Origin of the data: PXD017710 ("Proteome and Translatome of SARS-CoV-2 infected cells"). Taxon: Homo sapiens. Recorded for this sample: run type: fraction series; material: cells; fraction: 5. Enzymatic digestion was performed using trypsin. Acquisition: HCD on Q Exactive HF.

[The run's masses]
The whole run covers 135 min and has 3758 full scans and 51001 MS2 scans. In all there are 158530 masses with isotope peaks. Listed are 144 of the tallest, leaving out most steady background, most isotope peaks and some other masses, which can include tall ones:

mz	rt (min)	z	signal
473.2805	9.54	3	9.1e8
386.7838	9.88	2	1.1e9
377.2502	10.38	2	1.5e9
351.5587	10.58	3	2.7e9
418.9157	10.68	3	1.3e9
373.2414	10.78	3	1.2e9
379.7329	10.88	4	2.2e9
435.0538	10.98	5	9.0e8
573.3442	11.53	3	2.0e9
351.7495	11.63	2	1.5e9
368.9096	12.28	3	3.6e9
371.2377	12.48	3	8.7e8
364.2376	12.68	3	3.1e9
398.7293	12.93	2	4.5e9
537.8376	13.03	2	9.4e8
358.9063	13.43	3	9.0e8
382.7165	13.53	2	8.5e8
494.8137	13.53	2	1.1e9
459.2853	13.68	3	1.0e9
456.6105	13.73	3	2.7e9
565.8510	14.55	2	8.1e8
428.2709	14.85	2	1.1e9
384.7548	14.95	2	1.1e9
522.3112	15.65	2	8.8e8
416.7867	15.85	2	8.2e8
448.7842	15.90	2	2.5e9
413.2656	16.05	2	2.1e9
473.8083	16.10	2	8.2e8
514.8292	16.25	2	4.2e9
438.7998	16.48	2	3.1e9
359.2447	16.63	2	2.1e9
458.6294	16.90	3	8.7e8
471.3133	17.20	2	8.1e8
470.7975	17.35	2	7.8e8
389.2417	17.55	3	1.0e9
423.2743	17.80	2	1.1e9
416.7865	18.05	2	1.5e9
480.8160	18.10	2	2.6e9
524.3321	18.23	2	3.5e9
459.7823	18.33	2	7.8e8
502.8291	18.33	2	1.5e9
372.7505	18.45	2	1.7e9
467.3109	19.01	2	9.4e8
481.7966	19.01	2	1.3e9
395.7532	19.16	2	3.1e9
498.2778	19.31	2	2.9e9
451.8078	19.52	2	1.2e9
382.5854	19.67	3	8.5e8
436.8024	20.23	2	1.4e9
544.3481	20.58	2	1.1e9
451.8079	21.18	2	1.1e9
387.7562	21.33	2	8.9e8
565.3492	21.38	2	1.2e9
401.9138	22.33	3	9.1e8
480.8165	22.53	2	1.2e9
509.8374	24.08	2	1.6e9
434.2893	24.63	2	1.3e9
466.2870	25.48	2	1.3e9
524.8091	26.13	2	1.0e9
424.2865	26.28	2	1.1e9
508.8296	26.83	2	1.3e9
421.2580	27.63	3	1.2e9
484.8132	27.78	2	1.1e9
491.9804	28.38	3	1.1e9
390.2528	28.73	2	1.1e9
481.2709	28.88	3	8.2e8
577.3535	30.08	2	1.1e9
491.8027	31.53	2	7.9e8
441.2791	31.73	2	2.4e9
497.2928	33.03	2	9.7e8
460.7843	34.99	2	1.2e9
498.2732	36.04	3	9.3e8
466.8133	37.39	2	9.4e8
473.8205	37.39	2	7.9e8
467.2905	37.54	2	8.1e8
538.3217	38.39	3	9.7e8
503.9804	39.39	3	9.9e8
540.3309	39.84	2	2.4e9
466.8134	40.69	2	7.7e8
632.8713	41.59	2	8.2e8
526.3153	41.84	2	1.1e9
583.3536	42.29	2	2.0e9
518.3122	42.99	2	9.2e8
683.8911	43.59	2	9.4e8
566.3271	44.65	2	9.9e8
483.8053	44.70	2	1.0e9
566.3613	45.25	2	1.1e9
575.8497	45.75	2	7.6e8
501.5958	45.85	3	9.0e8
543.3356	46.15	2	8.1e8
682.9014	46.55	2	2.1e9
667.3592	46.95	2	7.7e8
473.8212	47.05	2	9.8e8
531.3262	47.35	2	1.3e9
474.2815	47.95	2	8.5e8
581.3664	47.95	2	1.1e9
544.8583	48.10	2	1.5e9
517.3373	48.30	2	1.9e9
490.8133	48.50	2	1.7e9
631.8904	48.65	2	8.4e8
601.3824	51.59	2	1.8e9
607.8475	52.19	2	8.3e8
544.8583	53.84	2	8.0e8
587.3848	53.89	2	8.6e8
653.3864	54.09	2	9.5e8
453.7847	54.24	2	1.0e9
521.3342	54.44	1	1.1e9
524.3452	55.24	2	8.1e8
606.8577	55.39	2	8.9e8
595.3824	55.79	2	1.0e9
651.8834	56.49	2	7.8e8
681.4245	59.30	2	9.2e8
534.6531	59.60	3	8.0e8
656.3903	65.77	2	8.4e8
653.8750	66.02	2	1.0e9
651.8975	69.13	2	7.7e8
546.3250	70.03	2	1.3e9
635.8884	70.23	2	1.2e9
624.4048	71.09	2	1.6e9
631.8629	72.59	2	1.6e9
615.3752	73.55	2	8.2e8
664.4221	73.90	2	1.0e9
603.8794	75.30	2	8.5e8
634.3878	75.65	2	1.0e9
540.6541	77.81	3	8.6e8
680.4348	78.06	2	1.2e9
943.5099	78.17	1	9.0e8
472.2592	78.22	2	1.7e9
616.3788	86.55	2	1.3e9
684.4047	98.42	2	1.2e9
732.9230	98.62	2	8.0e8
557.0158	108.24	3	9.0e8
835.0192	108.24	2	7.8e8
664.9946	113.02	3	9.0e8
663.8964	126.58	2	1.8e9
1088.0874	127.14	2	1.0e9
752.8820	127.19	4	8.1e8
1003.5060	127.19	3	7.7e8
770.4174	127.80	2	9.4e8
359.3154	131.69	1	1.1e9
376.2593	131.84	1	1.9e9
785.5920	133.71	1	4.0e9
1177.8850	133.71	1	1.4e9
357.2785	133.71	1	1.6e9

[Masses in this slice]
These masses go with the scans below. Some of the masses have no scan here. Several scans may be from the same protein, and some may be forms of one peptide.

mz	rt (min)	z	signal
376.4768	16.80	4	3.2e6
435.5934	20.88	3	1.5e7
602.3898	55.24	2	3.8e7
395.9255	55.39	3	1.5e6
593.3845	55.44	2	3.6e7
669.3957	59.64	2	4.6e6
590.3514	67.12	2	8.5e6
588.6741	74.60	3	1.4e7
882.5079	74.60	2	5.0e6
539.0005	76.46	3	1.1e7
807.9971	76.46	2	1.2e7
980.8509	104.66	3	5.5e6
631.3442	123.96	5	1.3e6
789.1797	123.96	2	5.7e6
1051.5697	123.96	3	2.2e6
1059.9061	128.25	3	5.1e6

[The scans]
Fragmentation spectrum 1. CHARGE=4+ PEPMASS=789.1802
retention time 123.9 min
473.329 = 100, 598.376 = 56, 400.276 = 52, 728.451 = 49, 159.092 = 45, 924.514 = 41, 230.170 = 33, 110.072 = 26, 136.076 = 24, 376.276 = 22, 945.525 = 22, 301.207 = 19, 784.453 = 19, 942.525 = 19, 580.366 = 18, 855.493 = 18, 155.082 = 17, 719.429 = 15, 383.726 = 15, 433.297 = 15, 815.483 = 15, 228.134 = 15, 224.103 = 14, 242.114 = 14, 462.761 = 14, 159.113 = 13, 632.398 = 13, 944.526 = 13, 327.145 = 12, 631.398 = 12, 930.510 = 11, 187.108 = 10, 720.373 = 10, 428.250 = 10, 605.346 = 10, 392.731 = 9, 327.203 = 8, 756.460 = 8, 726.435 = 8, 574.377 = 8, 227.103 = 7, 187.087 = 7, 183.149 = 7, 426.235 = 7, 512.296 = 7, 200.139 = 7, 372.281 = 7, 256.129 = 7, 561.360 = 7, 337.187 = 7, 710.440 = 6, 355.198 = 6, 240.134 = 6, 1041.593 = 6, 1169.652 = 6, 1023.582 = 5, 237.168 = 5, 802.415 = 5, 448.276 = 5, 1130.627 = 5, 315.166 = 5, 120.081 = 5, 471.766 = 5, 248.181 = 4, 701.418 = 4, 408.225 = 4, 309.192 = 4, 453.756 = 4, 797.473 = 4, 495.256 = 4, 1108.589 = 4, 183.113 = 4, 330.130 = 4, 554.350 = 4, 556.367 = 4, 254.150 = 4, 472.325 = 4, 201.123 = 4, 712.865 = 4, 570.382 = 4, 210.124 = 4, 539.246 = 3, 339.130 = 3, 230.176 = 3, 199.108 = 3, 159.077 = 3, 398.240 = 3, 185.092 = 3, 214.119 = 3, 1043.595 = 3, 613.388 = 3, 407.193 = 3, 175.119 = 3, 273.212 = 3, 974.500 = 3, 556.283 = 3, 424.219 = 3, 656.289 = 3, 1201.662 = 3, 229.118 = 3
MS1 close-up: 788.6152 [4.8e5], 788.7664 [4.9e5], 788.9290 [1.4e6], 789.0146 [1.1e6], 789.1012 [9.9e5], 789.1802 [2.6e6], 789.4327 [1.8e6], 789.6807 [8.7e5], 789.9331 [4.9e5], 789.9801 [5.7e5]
Candidate: [+229.1629]-AVPTWASVQVVDDPGSLASVESPGTPK[+229.1629] picked at isotope +1
Match probability: 99%
Peak labels: int PG 155.08 | int AS 159.08 | immonium W 159.09 | int SV-CO 159.11 | int SL-H2O 183.11 | int SP 185.09 | int SV 187.11 | int PT 199.11 | int VQ-CO 200.14 | int SL 201.12 | int PGS-H2O 224.10 | int VQ 228.13 | int VE 229.12 | whole tag 230.17 | y2(2+) 237.17 | int PGS 242.11 | int PGT 256.13 | a1 273.21 | b1 301.21 | int SVQ 315.17 | int VQV 327.20 | int VDD 330.13 | int PGSL 355.20 | a2 372.28 | y1 376.28 | b2 400.28 | int PGSLA 426.24 | y2 473.33 | y3-H2O 556.37 | a4 570.38 | y3 574.38 | b4-H2O 580.37 | b4 598.38 | y4-H2O 613.39 | y4 631.40 | y4 13C 632.40 | y5-H2O 710.44 | y5 728.45 | a5 756.46 | b5 784.45 | y6-H2O 797.47 | y6 815.48 | b6 855.49 | b7-H2O 924.51 | b7 942.53 | y7 944.53 | y7 13C 945.53 | b8-H2O 1023.58 | b8 1041.59 | y8 1043.60 | y9 1130.63 | b9 1169.65 | y10 1201.66

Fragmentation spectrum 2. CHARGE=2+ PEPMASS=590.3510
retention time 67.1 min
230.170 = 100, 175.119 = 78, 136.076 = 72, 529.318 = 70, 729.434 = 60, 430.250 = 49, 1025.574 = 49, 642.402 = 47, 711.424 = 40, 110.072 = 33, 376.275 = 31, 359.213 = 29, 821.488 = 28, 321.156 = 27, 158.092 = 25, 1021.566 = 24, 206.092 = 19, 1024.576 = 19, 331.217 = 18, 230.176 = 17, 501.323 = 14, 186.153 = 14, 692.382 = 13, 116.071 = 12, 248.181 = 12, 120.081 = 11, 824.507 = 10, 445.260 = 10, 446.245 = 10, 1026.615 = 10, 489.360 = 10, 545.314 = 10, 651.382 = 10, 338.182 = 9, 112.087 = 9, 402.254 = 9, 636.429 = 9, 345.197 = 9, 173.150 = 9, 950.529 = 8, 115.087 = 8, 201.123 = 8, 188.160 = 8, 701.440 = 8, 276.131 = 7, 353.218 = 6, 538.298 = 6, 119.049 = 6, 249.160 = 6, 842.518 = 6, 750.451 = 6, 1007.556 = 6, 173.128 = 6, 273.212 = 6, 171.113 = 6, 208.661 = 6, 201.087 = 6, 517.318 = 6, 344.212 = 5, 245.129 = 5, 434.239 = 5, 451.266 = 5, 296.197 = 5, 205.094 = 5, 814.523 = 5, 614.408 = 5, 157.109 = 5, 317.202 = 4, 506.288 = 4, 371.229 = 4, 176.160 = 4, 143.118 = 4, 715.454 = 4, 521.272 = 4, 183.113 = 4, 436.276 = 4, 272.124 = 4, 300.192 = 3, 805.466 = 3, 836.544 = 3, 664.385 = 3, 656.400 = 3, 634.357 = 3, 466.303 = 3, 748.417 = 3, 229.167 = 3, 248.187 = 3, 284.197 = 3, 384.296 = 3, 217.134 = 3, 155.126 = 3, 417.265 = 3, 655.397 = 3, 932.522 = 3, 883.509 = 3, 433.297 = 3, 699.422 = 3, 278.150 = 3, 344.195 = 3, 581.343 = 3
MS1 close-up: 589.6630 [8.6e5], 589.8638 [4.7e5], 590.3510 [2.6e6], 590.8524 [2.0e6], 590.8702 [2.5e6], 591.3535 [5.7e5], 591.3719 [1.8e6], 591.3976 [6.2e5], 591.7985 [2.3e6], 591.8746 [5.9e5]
Candidate: [+229.1629]-EAVLSLYR
Match probability: 99%
Peak labels: immonium R-NH3 112.09 | immonium Y 136.08 | int AV-CO 143.12 | y1-H2O 157.11 | y1-NH3 158.09 | int AV 171.11 | int LS-CO 173.13 | y1 175.12 | int LS-H2O 183.11 | int LS 201.12 | whole tag 230.17 | int AVL 284.20 | int VLS 300.19 | y2-NH3 321.16 | a1 331.22 | y2 338.18 | b1 359.21 | int AVLS 371.23 | a2 402.25 | b2 430.25 | y3-NH3 434.24 | y3 451.27 | a3 501.32 | y4-NH3 521.27 | b3 529.32 | y4 538.30 | prec-H2O(2+) 581.34 | a4 614.41 | y5-NH3 634.36 | b4 642.40 | y5 651.38 | a5 701.44 | b5-H2O 711.42 | b5 729.43 | y6 750.45 | a6 814.52 | y7 821.49 | b6-H2O 824.51 | b6 842.52

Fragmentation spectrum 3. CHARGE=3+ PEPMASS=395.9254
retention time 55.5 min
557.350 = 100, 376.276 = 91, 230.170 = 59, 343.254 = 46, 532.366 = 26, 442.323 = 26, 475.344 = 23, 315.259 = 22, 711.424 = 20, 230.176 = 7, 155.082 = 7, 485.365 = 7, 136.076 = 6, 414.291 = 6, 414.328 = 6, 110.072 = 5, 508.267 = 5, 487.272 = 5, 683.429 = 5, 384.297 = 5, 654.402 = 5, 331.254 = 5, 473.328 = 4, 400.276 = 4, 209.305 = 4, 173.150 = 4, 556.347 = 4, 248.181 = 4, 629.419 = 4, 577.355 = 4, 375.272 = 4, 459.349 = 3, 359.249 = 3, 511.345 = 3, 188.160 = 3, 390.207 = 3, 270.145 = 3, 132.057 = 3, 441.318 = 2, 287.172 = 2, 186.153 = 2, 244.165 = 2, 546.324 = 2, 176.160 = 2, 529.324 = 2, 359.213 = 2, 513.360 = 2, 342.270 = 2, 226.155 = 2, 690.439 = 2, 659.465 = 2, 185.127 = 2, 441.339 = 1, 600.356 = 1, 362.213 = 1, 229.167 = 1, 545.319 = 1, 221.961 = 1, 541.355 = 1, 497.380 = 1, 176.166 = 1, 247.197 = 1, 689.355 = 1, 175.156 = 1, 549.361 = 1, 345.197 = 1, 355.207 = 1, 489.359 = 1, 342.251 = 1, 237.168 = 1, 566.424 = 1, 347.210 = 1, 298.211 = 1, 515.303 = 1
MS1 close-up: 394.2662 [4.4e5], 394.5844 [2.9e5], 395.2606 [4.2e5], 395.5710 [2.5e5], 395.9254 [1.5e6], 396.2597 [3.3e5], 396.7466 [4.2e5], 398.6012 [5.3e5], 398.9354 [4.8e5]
Candidate: [+229.1629]-LVDPGVK[+229.1629]
Match probability: 99%
Peak labels: int PG 155.08 | whole tag 230.17 | a1 315.26 | b1 343.25 | y1-NH3 359.25 | y1 376.28 | a2 414.33 | b2 442.32 | y2 475.34 | y3 532.37 | b3 557.35 | y4 629.42 | b4 654.40 | a5 683.43 | b5 711.42

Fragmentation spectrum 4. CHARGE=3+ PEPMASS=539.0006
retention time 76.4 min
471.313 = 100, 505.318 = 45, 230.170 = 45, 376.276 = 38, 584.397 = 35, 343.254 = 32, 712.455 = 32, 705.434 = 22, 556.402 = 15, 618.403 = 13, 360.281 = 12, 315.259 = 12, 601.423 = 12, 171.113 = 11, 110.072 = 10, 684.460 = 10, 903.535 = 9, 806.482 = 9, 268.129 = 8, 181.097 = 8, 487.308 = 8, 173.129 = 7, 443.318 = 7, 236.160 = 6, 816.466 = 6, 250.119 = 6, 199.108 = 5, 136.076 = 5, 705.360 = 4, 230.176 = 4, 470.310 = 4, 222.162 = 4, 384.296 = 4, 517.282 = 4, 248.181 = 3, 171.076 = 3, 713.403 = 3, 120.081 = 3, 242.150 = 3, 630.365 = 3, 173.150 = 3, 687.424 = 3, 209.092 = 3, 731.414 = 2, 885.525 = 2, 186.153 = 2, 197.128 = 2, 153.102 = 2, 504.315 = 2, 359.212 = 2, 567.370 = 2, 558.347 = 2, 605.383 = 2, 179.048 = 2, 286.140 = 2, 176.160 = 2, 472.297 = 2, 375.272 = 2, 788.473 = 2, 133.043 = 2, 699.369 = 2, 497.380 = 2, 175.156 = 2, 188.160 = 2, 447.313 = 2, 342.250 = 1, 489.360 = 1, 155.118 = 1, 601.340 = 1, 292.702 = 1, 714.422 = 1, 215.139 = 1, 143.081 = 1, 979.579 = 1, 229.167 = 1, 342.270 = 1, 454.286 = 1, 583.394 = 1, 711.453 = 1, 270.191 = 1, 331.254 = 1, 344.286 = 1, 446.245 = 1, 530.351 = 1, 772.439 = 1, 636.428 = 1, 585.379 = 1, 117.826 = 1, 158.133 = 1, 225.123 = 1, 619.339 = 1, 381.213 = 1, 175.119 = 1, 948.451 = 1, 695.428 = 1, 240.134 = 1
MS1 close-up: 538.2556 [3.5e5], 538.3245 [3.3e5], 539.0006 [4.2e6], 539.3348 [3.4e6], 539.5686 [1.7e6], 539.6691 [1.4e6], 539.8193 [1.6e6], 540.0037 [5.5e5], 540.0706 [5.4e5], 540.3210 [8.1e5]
Candidate: [+229.1629]-IQLQPTSIEK[+229.1629]
Match probability: 99%
Peak labels: int PT-CO 171.11 | int PT-H2O 181.10 | int PT 199.11 | whole tag 230.17 | int QL 242.15 | int PTS-H2O 268.13 | int PTS 286.14 | a1 315.26 | b1 343.25 | y1 376.28 | a2 443.32 | b2-NH3 454.29 | b2 471.31 | y2-H2O 487.31 | y2 505.32 | a3 556.40 | b3-NH3 567.37 | b3 584.40 | y3 618.40 | a4 684.46 | y4-H2O 687.42 | b4-NH3 695.43 | y4 705.43 | b4 712.46 | y5-H2O 788.47 | y5 806.48 | y6-H2O 885.53 | y6 903.54 | b7-H2O 979.58

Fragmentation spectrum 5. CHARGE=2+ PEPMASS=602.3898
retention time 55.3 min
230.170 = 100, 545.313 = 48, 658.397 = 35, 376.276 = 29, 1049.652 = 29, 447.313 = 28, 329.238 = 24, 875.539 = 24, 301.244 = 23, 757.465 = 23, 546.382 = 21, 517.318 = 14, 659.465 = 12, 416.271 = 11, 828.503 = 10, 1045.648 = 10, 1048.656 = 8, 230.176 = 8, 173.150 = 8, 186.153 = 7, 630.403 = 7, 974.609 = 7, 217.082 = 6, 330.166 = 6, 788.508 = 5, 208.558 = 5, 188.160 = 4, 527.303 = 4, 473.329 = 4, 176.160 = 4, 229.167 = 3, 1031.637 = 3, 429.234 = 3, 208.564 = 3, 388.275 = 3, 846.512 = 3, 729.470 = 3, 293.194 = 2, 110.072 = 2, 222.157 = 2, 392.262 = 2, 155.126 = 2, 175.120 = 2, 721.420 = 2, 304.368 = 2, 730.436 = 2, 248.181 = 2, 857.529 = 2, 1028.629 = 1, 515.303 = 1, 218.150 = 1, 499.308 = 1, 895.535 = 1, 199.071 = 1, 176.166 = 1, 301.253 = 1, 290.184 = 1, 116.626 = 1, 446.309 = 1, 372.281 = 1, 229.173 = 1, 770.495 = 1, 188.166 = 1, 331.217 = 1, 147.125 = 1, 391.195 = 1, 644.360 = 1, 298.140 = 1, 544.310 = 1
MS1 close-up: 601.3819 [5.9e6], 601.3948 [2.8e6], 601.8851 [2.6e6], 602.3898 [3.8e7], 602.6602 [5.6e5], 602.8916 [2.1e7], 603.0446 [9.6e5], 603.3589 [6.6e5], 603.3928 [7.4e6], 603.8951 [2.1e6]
Candidate: [+229.1629]-VSEIVAK[+229.1629]
Match probability: 99%
Peak labels: int SE-H2O 199.07 | int SE 217.08 | whole tag 230.17 | a1 301.24 | b1 329.24 | int SEI 330.17 | y1 376.28 | a2 388.28 | b2 416.27 | int SEIV 429.23 | y2 447.31 | a3 517.32 | b3-H2O 527.30 | b3 545.31 | y3 546.38 | a4 630.40 | b4 658.40 | y4 659.47 | a5 729.47 | b5 757.47 | y5-H2O 770.50 | y5 788.51 | b6 828.50 | y6-H2O 857.53 | y6 875.54

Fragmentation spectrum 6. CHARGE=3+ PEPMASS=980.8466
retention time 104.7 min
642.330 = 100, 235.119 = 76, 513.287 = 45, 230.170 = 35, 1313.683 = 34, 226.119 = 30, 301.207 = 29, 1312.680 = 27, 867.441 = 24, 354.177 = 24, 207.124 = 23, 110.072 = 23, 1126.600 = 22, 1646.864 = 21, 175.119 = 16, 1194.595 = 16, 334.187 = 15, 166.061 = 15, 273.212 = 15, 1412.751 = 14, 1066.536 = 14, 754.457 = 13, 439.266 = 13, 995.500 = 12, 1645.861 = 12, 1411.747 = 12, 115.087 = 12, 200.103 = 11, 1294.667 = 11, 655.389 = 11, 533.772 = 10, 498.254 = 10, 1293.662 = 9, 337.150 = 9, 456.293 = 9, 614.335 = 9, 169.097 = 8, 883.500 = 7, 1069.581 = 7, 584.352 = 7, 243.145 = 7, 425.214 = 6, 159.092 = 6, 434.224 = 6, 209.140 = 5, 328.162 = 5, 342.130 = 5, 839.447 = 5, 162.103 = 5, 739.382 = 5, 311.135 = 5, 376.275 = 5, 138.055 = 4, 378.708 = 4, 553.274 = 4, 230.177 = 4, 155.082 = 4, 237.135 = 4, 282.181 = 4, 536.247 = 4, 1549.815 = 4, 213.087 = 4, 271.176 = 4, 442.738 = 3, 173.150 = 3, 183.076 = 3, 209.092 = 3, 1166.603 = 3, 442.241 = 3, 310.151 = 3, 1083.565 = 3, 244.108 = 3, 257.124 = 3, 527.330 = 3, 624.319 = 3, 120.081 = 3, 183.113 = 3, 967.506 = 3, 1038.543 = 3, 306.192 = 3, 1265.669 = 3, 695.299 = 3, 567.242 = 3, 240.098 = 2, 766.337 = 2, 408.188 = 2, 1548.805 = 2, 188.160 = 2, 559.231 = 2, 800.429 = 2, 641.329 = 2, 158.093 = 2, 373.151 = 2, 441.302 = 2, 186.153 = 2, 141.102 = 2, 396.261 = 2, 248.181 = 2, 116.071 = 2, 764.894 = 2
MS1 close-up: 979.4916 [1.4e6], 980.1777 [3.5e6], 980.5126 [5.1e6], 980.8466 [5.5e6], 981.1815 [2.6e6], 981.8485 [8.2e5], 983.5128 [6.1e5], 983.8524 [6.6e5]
Candidate: [+229.1629]-APDEPQQAQVPHVWGWEVAGAPALR picked at isotope +2
Match probability: 99%
Peak labels: immonium H 110.07 | int AP-CO 141.10 | y1-NH3 158.09 | immonium W 159.09 | int AP 169.10 | y1 175.12 | int QA 200.10 | int PH-CO 207.12 | int HV-CO 209.14 | int PD 213.09 | int PQ 226.12 | whole tag 230.17 | int PH 235.12 | int HV 237.14 | int WG 244.11 | int QQ 257.12 | y2-NH3 271.18 | a1 273.21 | int PAL 282.18 | b1 301.21 | int QQA 328.16 | int VPH 334.19 | int PDE 342.13 | int PQQ 354.18 | int GWE 373.15 | int PQQA 425.21 | y4-NH3 439.27 | y4 456.29 | b3 513.29 | y5 527.33 | int PQQAQ 553.27 | int WGWE 559.23 | int PDEPQ 567.24 | y6 584.35 | a4 614.34 | b4-H2O 624.32 | b4 642.33 | y7 655.39 | int PDEPQQ 695.30 | b5 739.38 | y8 754.46 | a6 839.45 | b6 867.44 | y9 883.50 | a7 967.51 | b7 995.50 | a8 1038.54 | b8 1066.54 | y10 1069.58 | y11 1126.60 | a9 1166.60 | b9 1194.60 | a10 1265.67 | b10 1293.66 | y12-H2O 1294.67 | y12 1312.68 | y12 13C 1313.68 | y13 1411.75 | y13 13C 1412.75 | y14 1548.81 | y14 13C 1549.82 | y15 1645.86 | y15 13C 1646.86

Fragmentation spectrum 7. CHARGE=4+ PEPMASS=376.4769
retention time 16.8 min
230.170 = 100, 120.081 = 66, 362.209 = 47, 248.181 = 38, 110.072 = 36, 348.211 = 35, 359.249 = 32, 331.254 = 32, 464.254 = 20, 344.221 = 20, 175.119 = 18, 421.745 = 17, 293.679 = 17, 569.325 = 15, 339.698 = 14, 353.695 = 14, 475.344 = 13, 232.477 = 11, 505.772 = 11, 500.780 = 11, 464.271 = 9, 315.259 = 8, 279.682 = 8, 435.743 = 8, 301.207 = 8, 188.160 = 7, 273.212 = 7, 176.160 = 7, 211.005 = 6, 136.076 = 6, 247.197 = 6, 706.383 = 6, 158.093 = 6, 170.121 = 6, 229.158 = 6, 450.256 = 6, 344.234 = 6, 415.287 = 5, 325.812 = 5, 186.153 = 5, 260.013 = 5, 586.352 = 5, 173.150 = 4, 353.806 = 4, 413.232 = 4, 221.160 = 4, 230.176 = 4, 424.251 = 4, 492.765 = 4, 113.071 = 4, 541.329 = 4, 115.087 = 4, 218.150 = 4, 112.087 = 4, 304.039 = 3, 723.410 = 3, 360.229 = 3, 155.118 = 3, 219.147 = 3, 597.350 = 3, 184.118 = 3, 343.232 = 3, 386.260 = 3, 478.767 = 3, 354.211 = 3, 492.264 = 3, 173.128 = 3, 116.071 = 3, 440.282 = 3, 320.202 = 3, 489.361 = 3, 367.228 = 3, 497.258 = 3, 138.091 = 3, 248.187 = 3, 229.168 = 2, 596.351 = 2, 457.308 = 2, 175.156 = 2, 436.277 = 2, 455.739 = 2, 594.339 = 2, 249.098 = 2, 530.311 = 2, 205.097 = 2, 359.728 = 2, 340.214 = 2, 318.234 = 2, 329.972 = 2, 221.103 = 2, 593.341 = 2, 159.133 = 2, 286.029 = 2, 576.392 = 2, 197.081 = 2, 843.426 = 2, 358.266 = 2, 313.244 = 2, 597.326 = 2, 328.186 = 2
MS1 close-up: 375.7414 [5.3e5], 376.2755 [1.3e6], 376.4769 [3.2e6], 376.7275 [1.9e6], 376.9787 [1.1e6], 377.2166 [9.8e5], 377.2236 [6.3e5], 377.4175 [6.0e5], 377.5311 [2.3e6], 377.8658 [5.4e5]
Candidate: [+229.1629]-AREHFGTVK[+229.1629]
Match probability: 99%
Peak labels: immonium H 110.07 | immonium R-NH3 112.09 | immonium F 120.08 | b2(2+) 229.16 | whole tag 230.17 | a1 273.21 | b3(2+) 293.68 | b1 301.21 | b4-NH3(2+) 353.70 | y1-H2O 358.27 | y1-NH3 359.25 | b4(2+) 362.21 | b5(2+) 435.74 | b2-NH3 440.28 | b6-NH3(2+) 455.74 | b2 457.31 | b6(2+) 464.25 | y2 475.34 | b7-H2O(2+) 505.77 | b3-NH3 569.33 | y3 576.39 | b3 586.35 | b4-NH3 706.38 | b4 723.41

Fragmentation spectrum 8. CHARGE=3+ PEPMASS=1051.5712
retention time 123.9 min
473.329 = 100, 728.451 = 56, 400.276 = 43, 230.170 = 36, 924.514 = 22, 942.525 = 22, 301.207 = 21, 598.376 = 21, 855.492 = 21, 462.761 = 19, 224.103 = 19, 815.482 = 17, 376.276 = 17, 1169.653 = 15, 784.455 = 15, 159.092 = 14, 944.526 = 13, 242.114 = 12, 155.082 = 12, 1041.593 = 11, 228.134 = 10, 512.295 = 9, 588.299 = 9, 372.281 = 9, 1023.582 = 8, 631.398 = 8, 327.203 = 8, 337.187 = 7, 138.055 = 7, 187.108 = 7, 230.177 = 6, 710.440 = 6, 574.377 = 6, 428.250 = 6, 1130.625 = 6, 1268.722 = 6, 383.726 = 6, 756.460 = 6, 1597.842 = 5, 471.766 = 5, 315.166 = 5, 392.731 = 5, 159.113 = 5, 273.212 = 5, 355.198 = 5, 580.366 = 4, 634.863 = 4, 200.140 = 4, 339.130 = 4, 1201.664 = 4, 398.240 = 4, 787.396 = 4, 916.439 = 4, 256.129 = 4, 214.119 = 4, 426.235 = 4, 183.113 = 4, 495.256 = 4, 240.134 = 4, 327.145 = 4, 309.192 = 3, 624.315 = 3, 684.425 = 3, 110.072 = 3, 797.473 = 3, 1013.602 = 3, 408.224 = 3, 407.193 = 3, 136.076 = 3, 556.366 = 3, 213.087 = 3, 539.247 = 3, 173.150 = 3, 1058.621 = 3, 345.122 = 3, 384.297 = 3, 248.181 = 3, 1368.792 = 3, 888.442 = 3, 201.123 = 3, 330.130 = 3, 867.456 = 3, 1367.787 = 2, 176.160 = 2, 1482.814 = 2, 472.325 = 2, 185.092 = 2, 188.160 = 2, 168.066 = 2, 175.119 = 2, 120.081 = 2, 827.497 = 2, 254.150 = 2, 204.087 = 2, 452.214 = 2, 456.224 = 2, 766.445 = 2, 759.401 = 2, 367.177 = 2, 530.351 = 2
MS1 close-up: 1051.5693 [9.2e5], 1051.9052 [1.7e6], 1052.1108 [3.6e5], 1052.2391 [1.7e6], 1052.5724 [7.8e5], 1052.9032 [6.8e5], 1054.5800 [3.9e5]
Candidate: [+229.1629]-AVPTWASVQVVDDPGSLASVESPGTPK[+229.1629]
Match probability: 99%
Peak labels: int PG 155.08 | immonium W 159.09 | int SV-CO 159.11 | int SL-H2O 183.11 | int SP 185.09 | int SV 187.11 | int VQ-CO 200.14 | int SL 201.12 | int DP 213.09 | int PGS-H2O 224.10 | int VQ 228.13 | whole tag 230.17 | int PGS 242.11 | int PGT 256.13 | a1 273.21 | b1 301.21 | int SVQ 315.17 | int VQV 327.20 | int VDD 330.13 | int PGSL 355.20 | a2 372.28 | y1 376.28 | b2 400.28 | int PGSLA 426.24 | int PTWA 456.22 | y2 473.33 | y3-H2O 556.37 | y3 574.38 | b4-H2O 580.37 | b4 598.38 | y4 631.40 | y5-H2O 710.44 | y5 728.45 | a5 756.46 | b5-H2O 766.45 | b5 784.46 | y6-H2O 797.47 | y6 815.48 | a6 827.50 | b6 855.49 | b7-H2O 924.51 | b7 942.53 | y7 944.53 | a8 1013.60 | b8-H2O 1023.58 | b8 1041.59 | y9 1130.63 | b9 1169.65 | y10 1201.66 | b10 1268.72 | b11 1367.79 | b11 13C 1368.79 | b12 1482.81 | b13 1597.84

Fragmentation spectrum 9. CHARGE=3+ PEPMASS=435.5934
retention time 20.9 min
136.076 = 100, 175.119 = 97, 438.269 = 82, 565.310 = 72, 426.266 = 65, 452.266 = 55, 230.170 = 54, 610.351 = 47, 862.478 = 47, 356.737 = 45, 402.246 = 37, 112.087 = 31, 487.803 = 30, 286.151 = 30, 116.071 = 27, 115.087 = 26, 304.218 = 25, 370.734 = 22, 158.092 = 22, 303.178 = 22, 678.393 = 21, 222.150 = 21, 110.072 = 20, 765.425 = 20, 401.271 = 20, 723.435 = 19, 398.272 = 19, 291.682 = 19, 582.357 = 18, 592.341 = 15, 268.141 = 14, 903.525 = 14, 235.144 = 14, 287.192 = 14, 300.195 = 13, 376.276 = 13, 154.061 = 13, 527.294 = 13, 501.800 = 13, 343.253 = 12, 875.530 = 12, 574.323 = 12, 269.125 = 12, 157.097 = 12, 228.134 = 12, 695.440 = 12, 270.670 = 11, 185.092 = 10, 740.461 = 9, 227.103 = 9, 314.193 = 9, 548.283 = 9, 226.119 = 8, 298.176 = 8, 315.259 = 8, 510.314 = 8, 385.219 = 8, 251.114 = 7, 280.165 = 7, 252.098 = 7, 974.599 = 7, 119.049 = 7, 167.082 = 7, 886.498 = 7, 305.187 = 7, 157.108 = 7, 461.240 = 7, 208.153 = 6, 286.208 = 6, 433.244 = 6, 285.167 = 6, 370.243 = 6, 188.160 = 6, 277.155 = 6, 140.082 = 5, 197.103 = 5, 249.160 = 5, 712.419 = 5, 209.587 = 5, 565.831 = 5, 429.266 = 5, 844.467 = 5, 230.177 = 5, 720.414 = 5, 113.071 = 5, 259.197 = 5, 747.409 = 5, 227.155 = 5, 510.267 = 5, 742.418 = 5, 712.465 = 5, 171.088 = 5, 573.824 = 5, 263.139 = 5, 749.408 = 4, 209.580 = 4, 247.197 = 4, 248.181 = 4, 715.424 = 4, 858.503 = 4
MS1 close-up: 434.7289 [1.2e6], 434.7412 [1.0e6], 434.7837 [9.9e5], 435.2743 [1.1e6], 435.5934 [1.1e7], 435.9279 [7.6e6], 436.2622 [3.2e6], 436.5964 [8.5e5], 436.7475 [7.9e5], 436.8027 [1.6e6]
Candidate: [+229.1629]-GRPSLYVQR
Match probability: 99%
Peak labels: immonium R-NH3 112.09 | immonium Y 136.08 | int PS-CO 157.10 | y1-H2O 157.11 | y1-NH3 158.09 | int PS-H2O 167.08 | y1 175.12 | int PS 185.09 | b2(2+) 222.15 | int VQ 228.13 | whole tag 230.17 | int YV-CO 235.14 | int LY-CO 249.16 | a1 259.20 | int YV 263.14 | int LY 277.16 | int PSL-H2O 280.17 | y2-H2O 285.17 | y2-NH3 286.15 | b1 287.19 | int PSL 298.18 | y2 303.18 | b4-H2O(2+) 305.19 | b4(2+) 314.19 | b5(2+) 370.73 | y3-NH3 385.22 | y3 402.25 | b2-NH3 426.27 | b6(2+) 452.27 | int PSLY 461.24 | b7(2+) 501.80 | y4-NH3 548.28 | y4 565.31 | b8(2+) 565.83 | b4-NH3 610.35 | y5 678.39 | a5 712.47 | b5-NH3 723.44 | b5 740.46 | y6-H2O 747.41 | y6 765.43 | y7-H2O 844.47 | y7 862.48 | a6 875.53 | b6-NH3 886.50 | b6 903.53

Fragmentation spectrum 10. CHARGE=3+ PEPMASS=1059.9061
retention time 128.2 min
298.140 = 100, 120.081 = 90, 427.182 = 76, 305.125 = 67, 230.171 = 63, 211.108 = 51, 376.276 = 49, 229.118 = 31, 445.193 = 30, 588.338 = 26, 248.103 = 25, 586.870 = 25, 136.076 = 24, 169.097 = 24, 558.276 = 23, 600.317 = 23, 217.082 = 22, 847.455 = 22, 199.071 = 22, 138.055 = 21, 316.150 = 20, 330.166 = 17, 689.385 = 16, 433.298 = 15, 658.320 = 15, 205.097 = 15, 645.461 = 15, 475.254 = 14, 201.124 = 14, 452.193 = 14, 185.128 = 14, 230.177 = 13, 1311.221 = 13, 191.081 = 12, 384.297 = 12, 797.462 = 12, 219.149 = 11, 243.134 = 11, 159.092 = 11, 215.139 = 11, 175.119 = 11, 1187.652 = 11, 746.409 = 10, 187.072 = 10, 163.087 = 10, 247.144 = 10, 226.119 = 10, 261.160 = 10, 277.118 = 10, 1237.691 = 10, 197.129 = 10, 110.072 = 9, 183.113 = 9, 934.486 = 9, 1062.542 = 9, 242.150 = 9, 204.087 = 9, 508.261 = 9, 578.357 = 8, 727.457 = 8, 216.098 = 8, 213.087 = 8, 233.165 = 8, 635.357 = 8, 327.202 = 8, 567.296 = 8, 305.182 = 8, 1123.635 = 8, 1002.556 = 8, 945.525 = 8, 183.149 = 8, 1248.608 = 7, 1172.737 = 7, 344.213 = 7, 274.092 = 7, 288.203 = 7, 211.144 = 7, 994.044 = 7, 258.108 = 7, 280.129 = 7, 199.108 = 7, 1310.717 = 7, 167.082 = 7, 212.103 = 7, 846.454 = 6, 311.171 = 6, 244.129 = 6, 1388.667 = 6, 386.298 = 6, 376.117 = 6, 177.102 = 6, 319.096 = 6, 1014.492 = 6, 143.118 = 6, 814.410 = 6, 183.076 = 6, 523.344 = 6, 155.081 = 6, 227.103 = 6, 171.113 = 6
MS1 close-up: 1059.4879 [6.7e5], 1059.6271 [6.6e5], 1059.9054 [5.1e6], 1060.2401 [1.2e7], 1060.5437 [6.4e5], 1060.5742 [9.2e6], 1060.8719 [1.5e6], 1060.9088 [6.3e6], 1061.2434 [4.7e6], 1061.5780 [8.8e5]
Candidate: [+42.0106]-SVSEIFVELQGFLAAEQDIREEIRK[+229.1629]
Match probability: 90%
Peak labels: immonium F 120.08 | a2 201.12 | b2-H2O 211.11 | b2 229.12 | whole tag 230.17 | b3-H2O 298.14 | b3 316.15 | int SEI 330.17 | y1 376.28 | b4-H2O 427.18 | b4 445.19 | b5 558.28 | y7-NH3(2+) 578.36 | y7(2+) 586.87 | y3 645.46 | y15-NH3(2+) 994.04 | y15(2+) 1002.56 | y7 1172.74 | y18(2+) 1187.65 | y20(2+) 1310.72 | y20(2+) 13C 1311.22

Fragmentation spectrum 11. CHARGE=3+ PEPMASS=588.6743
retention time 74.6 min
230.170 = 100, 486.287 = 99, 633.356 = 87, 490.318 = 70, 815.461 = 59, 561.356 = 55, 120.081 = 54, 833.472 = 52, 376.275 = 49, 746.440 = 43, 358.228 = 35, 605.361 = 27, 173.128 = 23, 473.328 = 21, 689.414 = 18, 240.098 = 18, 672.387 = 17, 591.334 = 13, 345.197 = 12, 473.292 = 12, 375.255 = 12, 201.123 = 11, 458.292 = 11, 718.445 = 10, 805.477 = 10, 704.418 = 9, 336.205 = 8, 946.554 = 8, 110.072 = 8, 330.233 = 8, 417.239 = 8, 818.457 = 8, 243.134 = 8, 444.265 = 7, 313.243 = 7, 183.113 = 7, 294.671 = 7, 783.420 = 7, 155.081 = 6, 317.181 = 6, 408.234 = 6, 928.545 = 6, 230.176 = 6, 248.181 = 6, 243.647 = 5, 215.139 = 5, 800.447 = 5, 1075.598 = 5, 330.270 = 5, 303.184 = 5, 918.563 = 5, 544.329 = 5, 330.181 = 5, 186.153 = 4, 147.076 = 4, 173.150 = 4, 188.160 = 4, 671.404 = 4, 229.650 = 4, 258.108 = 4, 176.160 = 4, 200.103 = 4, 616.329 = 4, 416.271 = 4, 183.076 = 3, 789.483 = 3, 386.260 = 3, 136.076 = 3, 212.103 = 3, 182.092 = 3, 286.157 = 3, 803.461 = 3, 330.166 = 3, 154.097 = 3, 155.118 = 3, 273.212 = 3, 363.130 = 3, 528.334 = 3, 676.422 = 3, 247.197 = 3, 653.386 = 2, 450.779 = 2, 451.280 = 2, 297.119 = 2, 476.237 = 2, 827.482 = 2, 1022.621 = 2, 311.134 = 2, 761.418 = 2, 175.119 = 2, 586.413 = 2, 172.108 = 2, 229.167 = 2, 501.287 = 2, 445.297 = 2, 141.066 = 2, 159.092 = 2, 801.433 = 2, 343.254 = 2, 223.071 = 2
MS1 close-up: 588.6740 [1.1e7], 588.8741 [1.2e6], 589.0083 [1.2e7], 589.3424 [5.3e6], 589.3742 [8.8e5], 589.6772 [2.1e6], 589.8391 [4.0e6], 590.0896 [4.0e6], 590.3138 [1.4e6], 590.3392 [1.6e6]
Candidate: [+229.1629]-QQFLSLEQANK[+229.1629]
Match probability: 99%
Peak labels: immonium F 120.08 | int QA-CO 172.11 | int LS-CO 173.13 | int LS-H2O 183.11 | int QA 200.10 | int LS 201.12 | int LE-CO 215.14 | whole tag 230.17 | int EQ-H2O 240.10 | int LE 243.13 | int EQ 258.11 | int SLE 330.17 | a1 330.23 | b1 358.23 | y1 376.28 | a2 458.29 | y2-NH3 473.29 | b2 486.29 | y2 490.32 | y3-NH3 544.33 | y3 561.36 | a3 605.36 | b3-NH3 616.33 | b3 633.36 | y4-H2O 671.40 | y4-NH3 672.39 | y4 689.41 | a4 718.45 | b4 746.44 | y5-H2O 800.45 | y5-NH3 801.43 | a5 805.48 | b5-H2O 815.46 | y5 818.46 | b5 833.47 | a6 918.56 | b6-H2O 928.55 | b6 946.55 | b7 1075.60

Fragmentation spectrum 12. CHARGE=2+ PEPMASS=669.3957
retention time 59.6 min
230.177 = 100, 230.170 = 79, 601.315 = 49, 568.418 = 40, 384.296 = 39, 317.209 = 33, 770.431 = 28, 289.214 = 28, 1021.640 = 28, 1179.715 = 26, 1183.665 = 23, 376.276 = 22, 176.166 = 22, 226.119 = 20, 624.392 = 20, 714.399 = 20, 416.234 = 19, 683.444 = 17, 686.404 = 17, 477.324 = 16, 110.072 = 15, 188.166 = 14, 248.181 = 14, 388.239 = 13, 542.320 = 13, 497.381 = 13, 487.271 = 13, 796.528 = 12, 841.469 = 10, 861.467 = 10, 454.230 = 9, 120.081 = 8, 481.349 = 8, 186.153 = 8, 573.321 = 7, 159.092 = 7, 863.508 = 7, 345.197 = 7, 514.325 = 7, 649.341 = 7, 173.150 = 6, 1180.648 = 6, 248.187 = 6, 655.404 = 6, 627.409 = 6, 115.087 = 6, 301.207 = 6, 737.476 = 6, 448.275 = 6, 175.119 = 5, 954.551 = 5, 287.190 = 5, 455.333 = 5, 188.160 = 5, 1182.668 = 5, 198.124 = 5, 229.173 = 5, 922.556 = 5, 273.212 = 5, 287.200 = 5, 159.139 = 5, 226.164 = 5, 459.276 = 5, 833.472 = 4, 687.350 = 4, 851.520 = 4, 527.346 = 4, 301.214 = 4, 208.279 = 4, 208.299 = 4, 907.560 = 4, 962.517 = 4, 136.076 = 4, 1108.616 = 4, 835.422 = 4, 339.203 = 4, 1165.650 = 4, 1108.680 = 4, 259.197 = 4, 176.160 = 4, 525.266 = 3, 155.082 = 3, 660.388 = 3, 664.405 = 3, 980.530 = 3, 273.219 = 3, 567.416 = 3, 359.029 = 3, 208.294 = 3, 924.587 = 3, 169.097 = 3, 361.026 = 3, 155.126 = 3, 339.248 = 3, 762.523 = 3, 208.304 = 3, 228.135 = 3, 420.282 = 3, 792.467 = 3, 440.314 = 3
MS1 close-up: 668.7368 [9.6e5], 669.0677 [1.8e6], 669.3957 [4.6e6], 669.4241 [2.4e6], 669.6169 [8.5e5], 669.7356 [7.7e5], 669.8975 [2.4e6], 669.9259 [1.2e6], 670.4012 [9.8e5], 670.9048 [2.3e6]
Candidate: [+229.1629]-GEANIFTK[+229.1629]
Match probability: 99%
Peak labels: immonium F 120.08 | whole tag 230.17 | a1 259.20 | b1 287.19 | y1 376.28 | a2 388.24 | b2 416.23 | a3 459.28 | y2 477.32 | b3 487.27 | a4 573.32 | b4 601.32 | y3 624.39 | prec-H2O(2+) 660.39 | a5 686.40 | b5 714.40 | y4 737.48 | a6 833.47 | y5 851.52 | b6 861.47 | y6 922.56 | b7 962.52

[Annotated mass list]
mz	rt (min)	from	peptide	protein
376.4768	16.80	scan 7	[+229.1629]-AREHFGTVK[+229.1629]	TSN
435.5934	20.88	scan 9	[+229.1629]-GRPSLYVQR	MISP
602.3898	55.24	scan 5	[+229.1629]-VSEIVAK[+229.1629]	HSPA4L
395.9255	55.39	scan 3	[+229.1629]-LVDPGVK[+229.1629]	SRP54
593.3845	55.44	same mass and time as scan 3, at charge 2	[+229.1629]-LVDPGVK[+229.1629]	SRP54
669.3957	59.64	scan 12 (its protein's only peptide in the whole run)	[+229.1629]-GEANIFTK[+229.1629]	RIOK2 (rests on one peptide)
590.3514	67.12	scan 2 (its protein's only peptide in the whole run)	[+229.1629]-EAVLSLYR	MIEF1 (rests on one peptide)
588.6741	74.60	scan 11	[+229.1629]-QQFLSLEQANK[+229.1629]	MISP
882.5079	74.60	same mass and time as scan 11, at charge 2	[+229.1629]-QQFLSLEQANK[+229.1629]	MISP
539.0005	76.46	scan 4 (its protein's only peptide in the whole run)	[+229.1629]-IQLQPTSIEK[+229.1629]	GMPPB (rests on one peptide)
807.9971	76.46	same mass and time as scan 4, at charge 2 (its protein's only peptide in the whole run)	[+229.1629]-IQLQPTSIEK[+229.1629]	GMPPB (rests on one peptide)
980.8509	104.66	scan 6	[+229.1629]-APDEPQQAQVPHVWGWEVAGAPALR picked at isotope +2	MISP
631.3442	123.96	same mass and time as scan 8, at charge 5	[+229.1629]-AVPTWASVQVVDDPGSLASVESPGTPK[+229.1629]	MISP
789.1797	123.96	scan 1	[+229.1629]-AVPTWASVQVVDDPGSLASVESPGTPK[+229.1629] picked at isotope +1	MISP
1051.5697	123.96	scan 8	[+229.1629]-AVPTWASVQVVDDPGSLASVESPGTPK[+229.1629]	MISP
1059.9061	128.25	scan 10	[+42.0106]-SVSEIFVELQGFLAAEQDIREEIRK[+229.1629]	TSN

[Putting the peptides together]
- Scans 1, 6, 8, 9 and 11: 4 peptides of Mitotic interactor and substrate of PLK1 (MISP, Q8IVT2). These scans cover residues 198-208, 263-289, 345-353 and 513-537 of its 679 residues.
- Scans 7 and 10: 2 peptides of Translin (TSN, Q15631). These scans cover residues 2-26 and 61-69 of its 228 residues.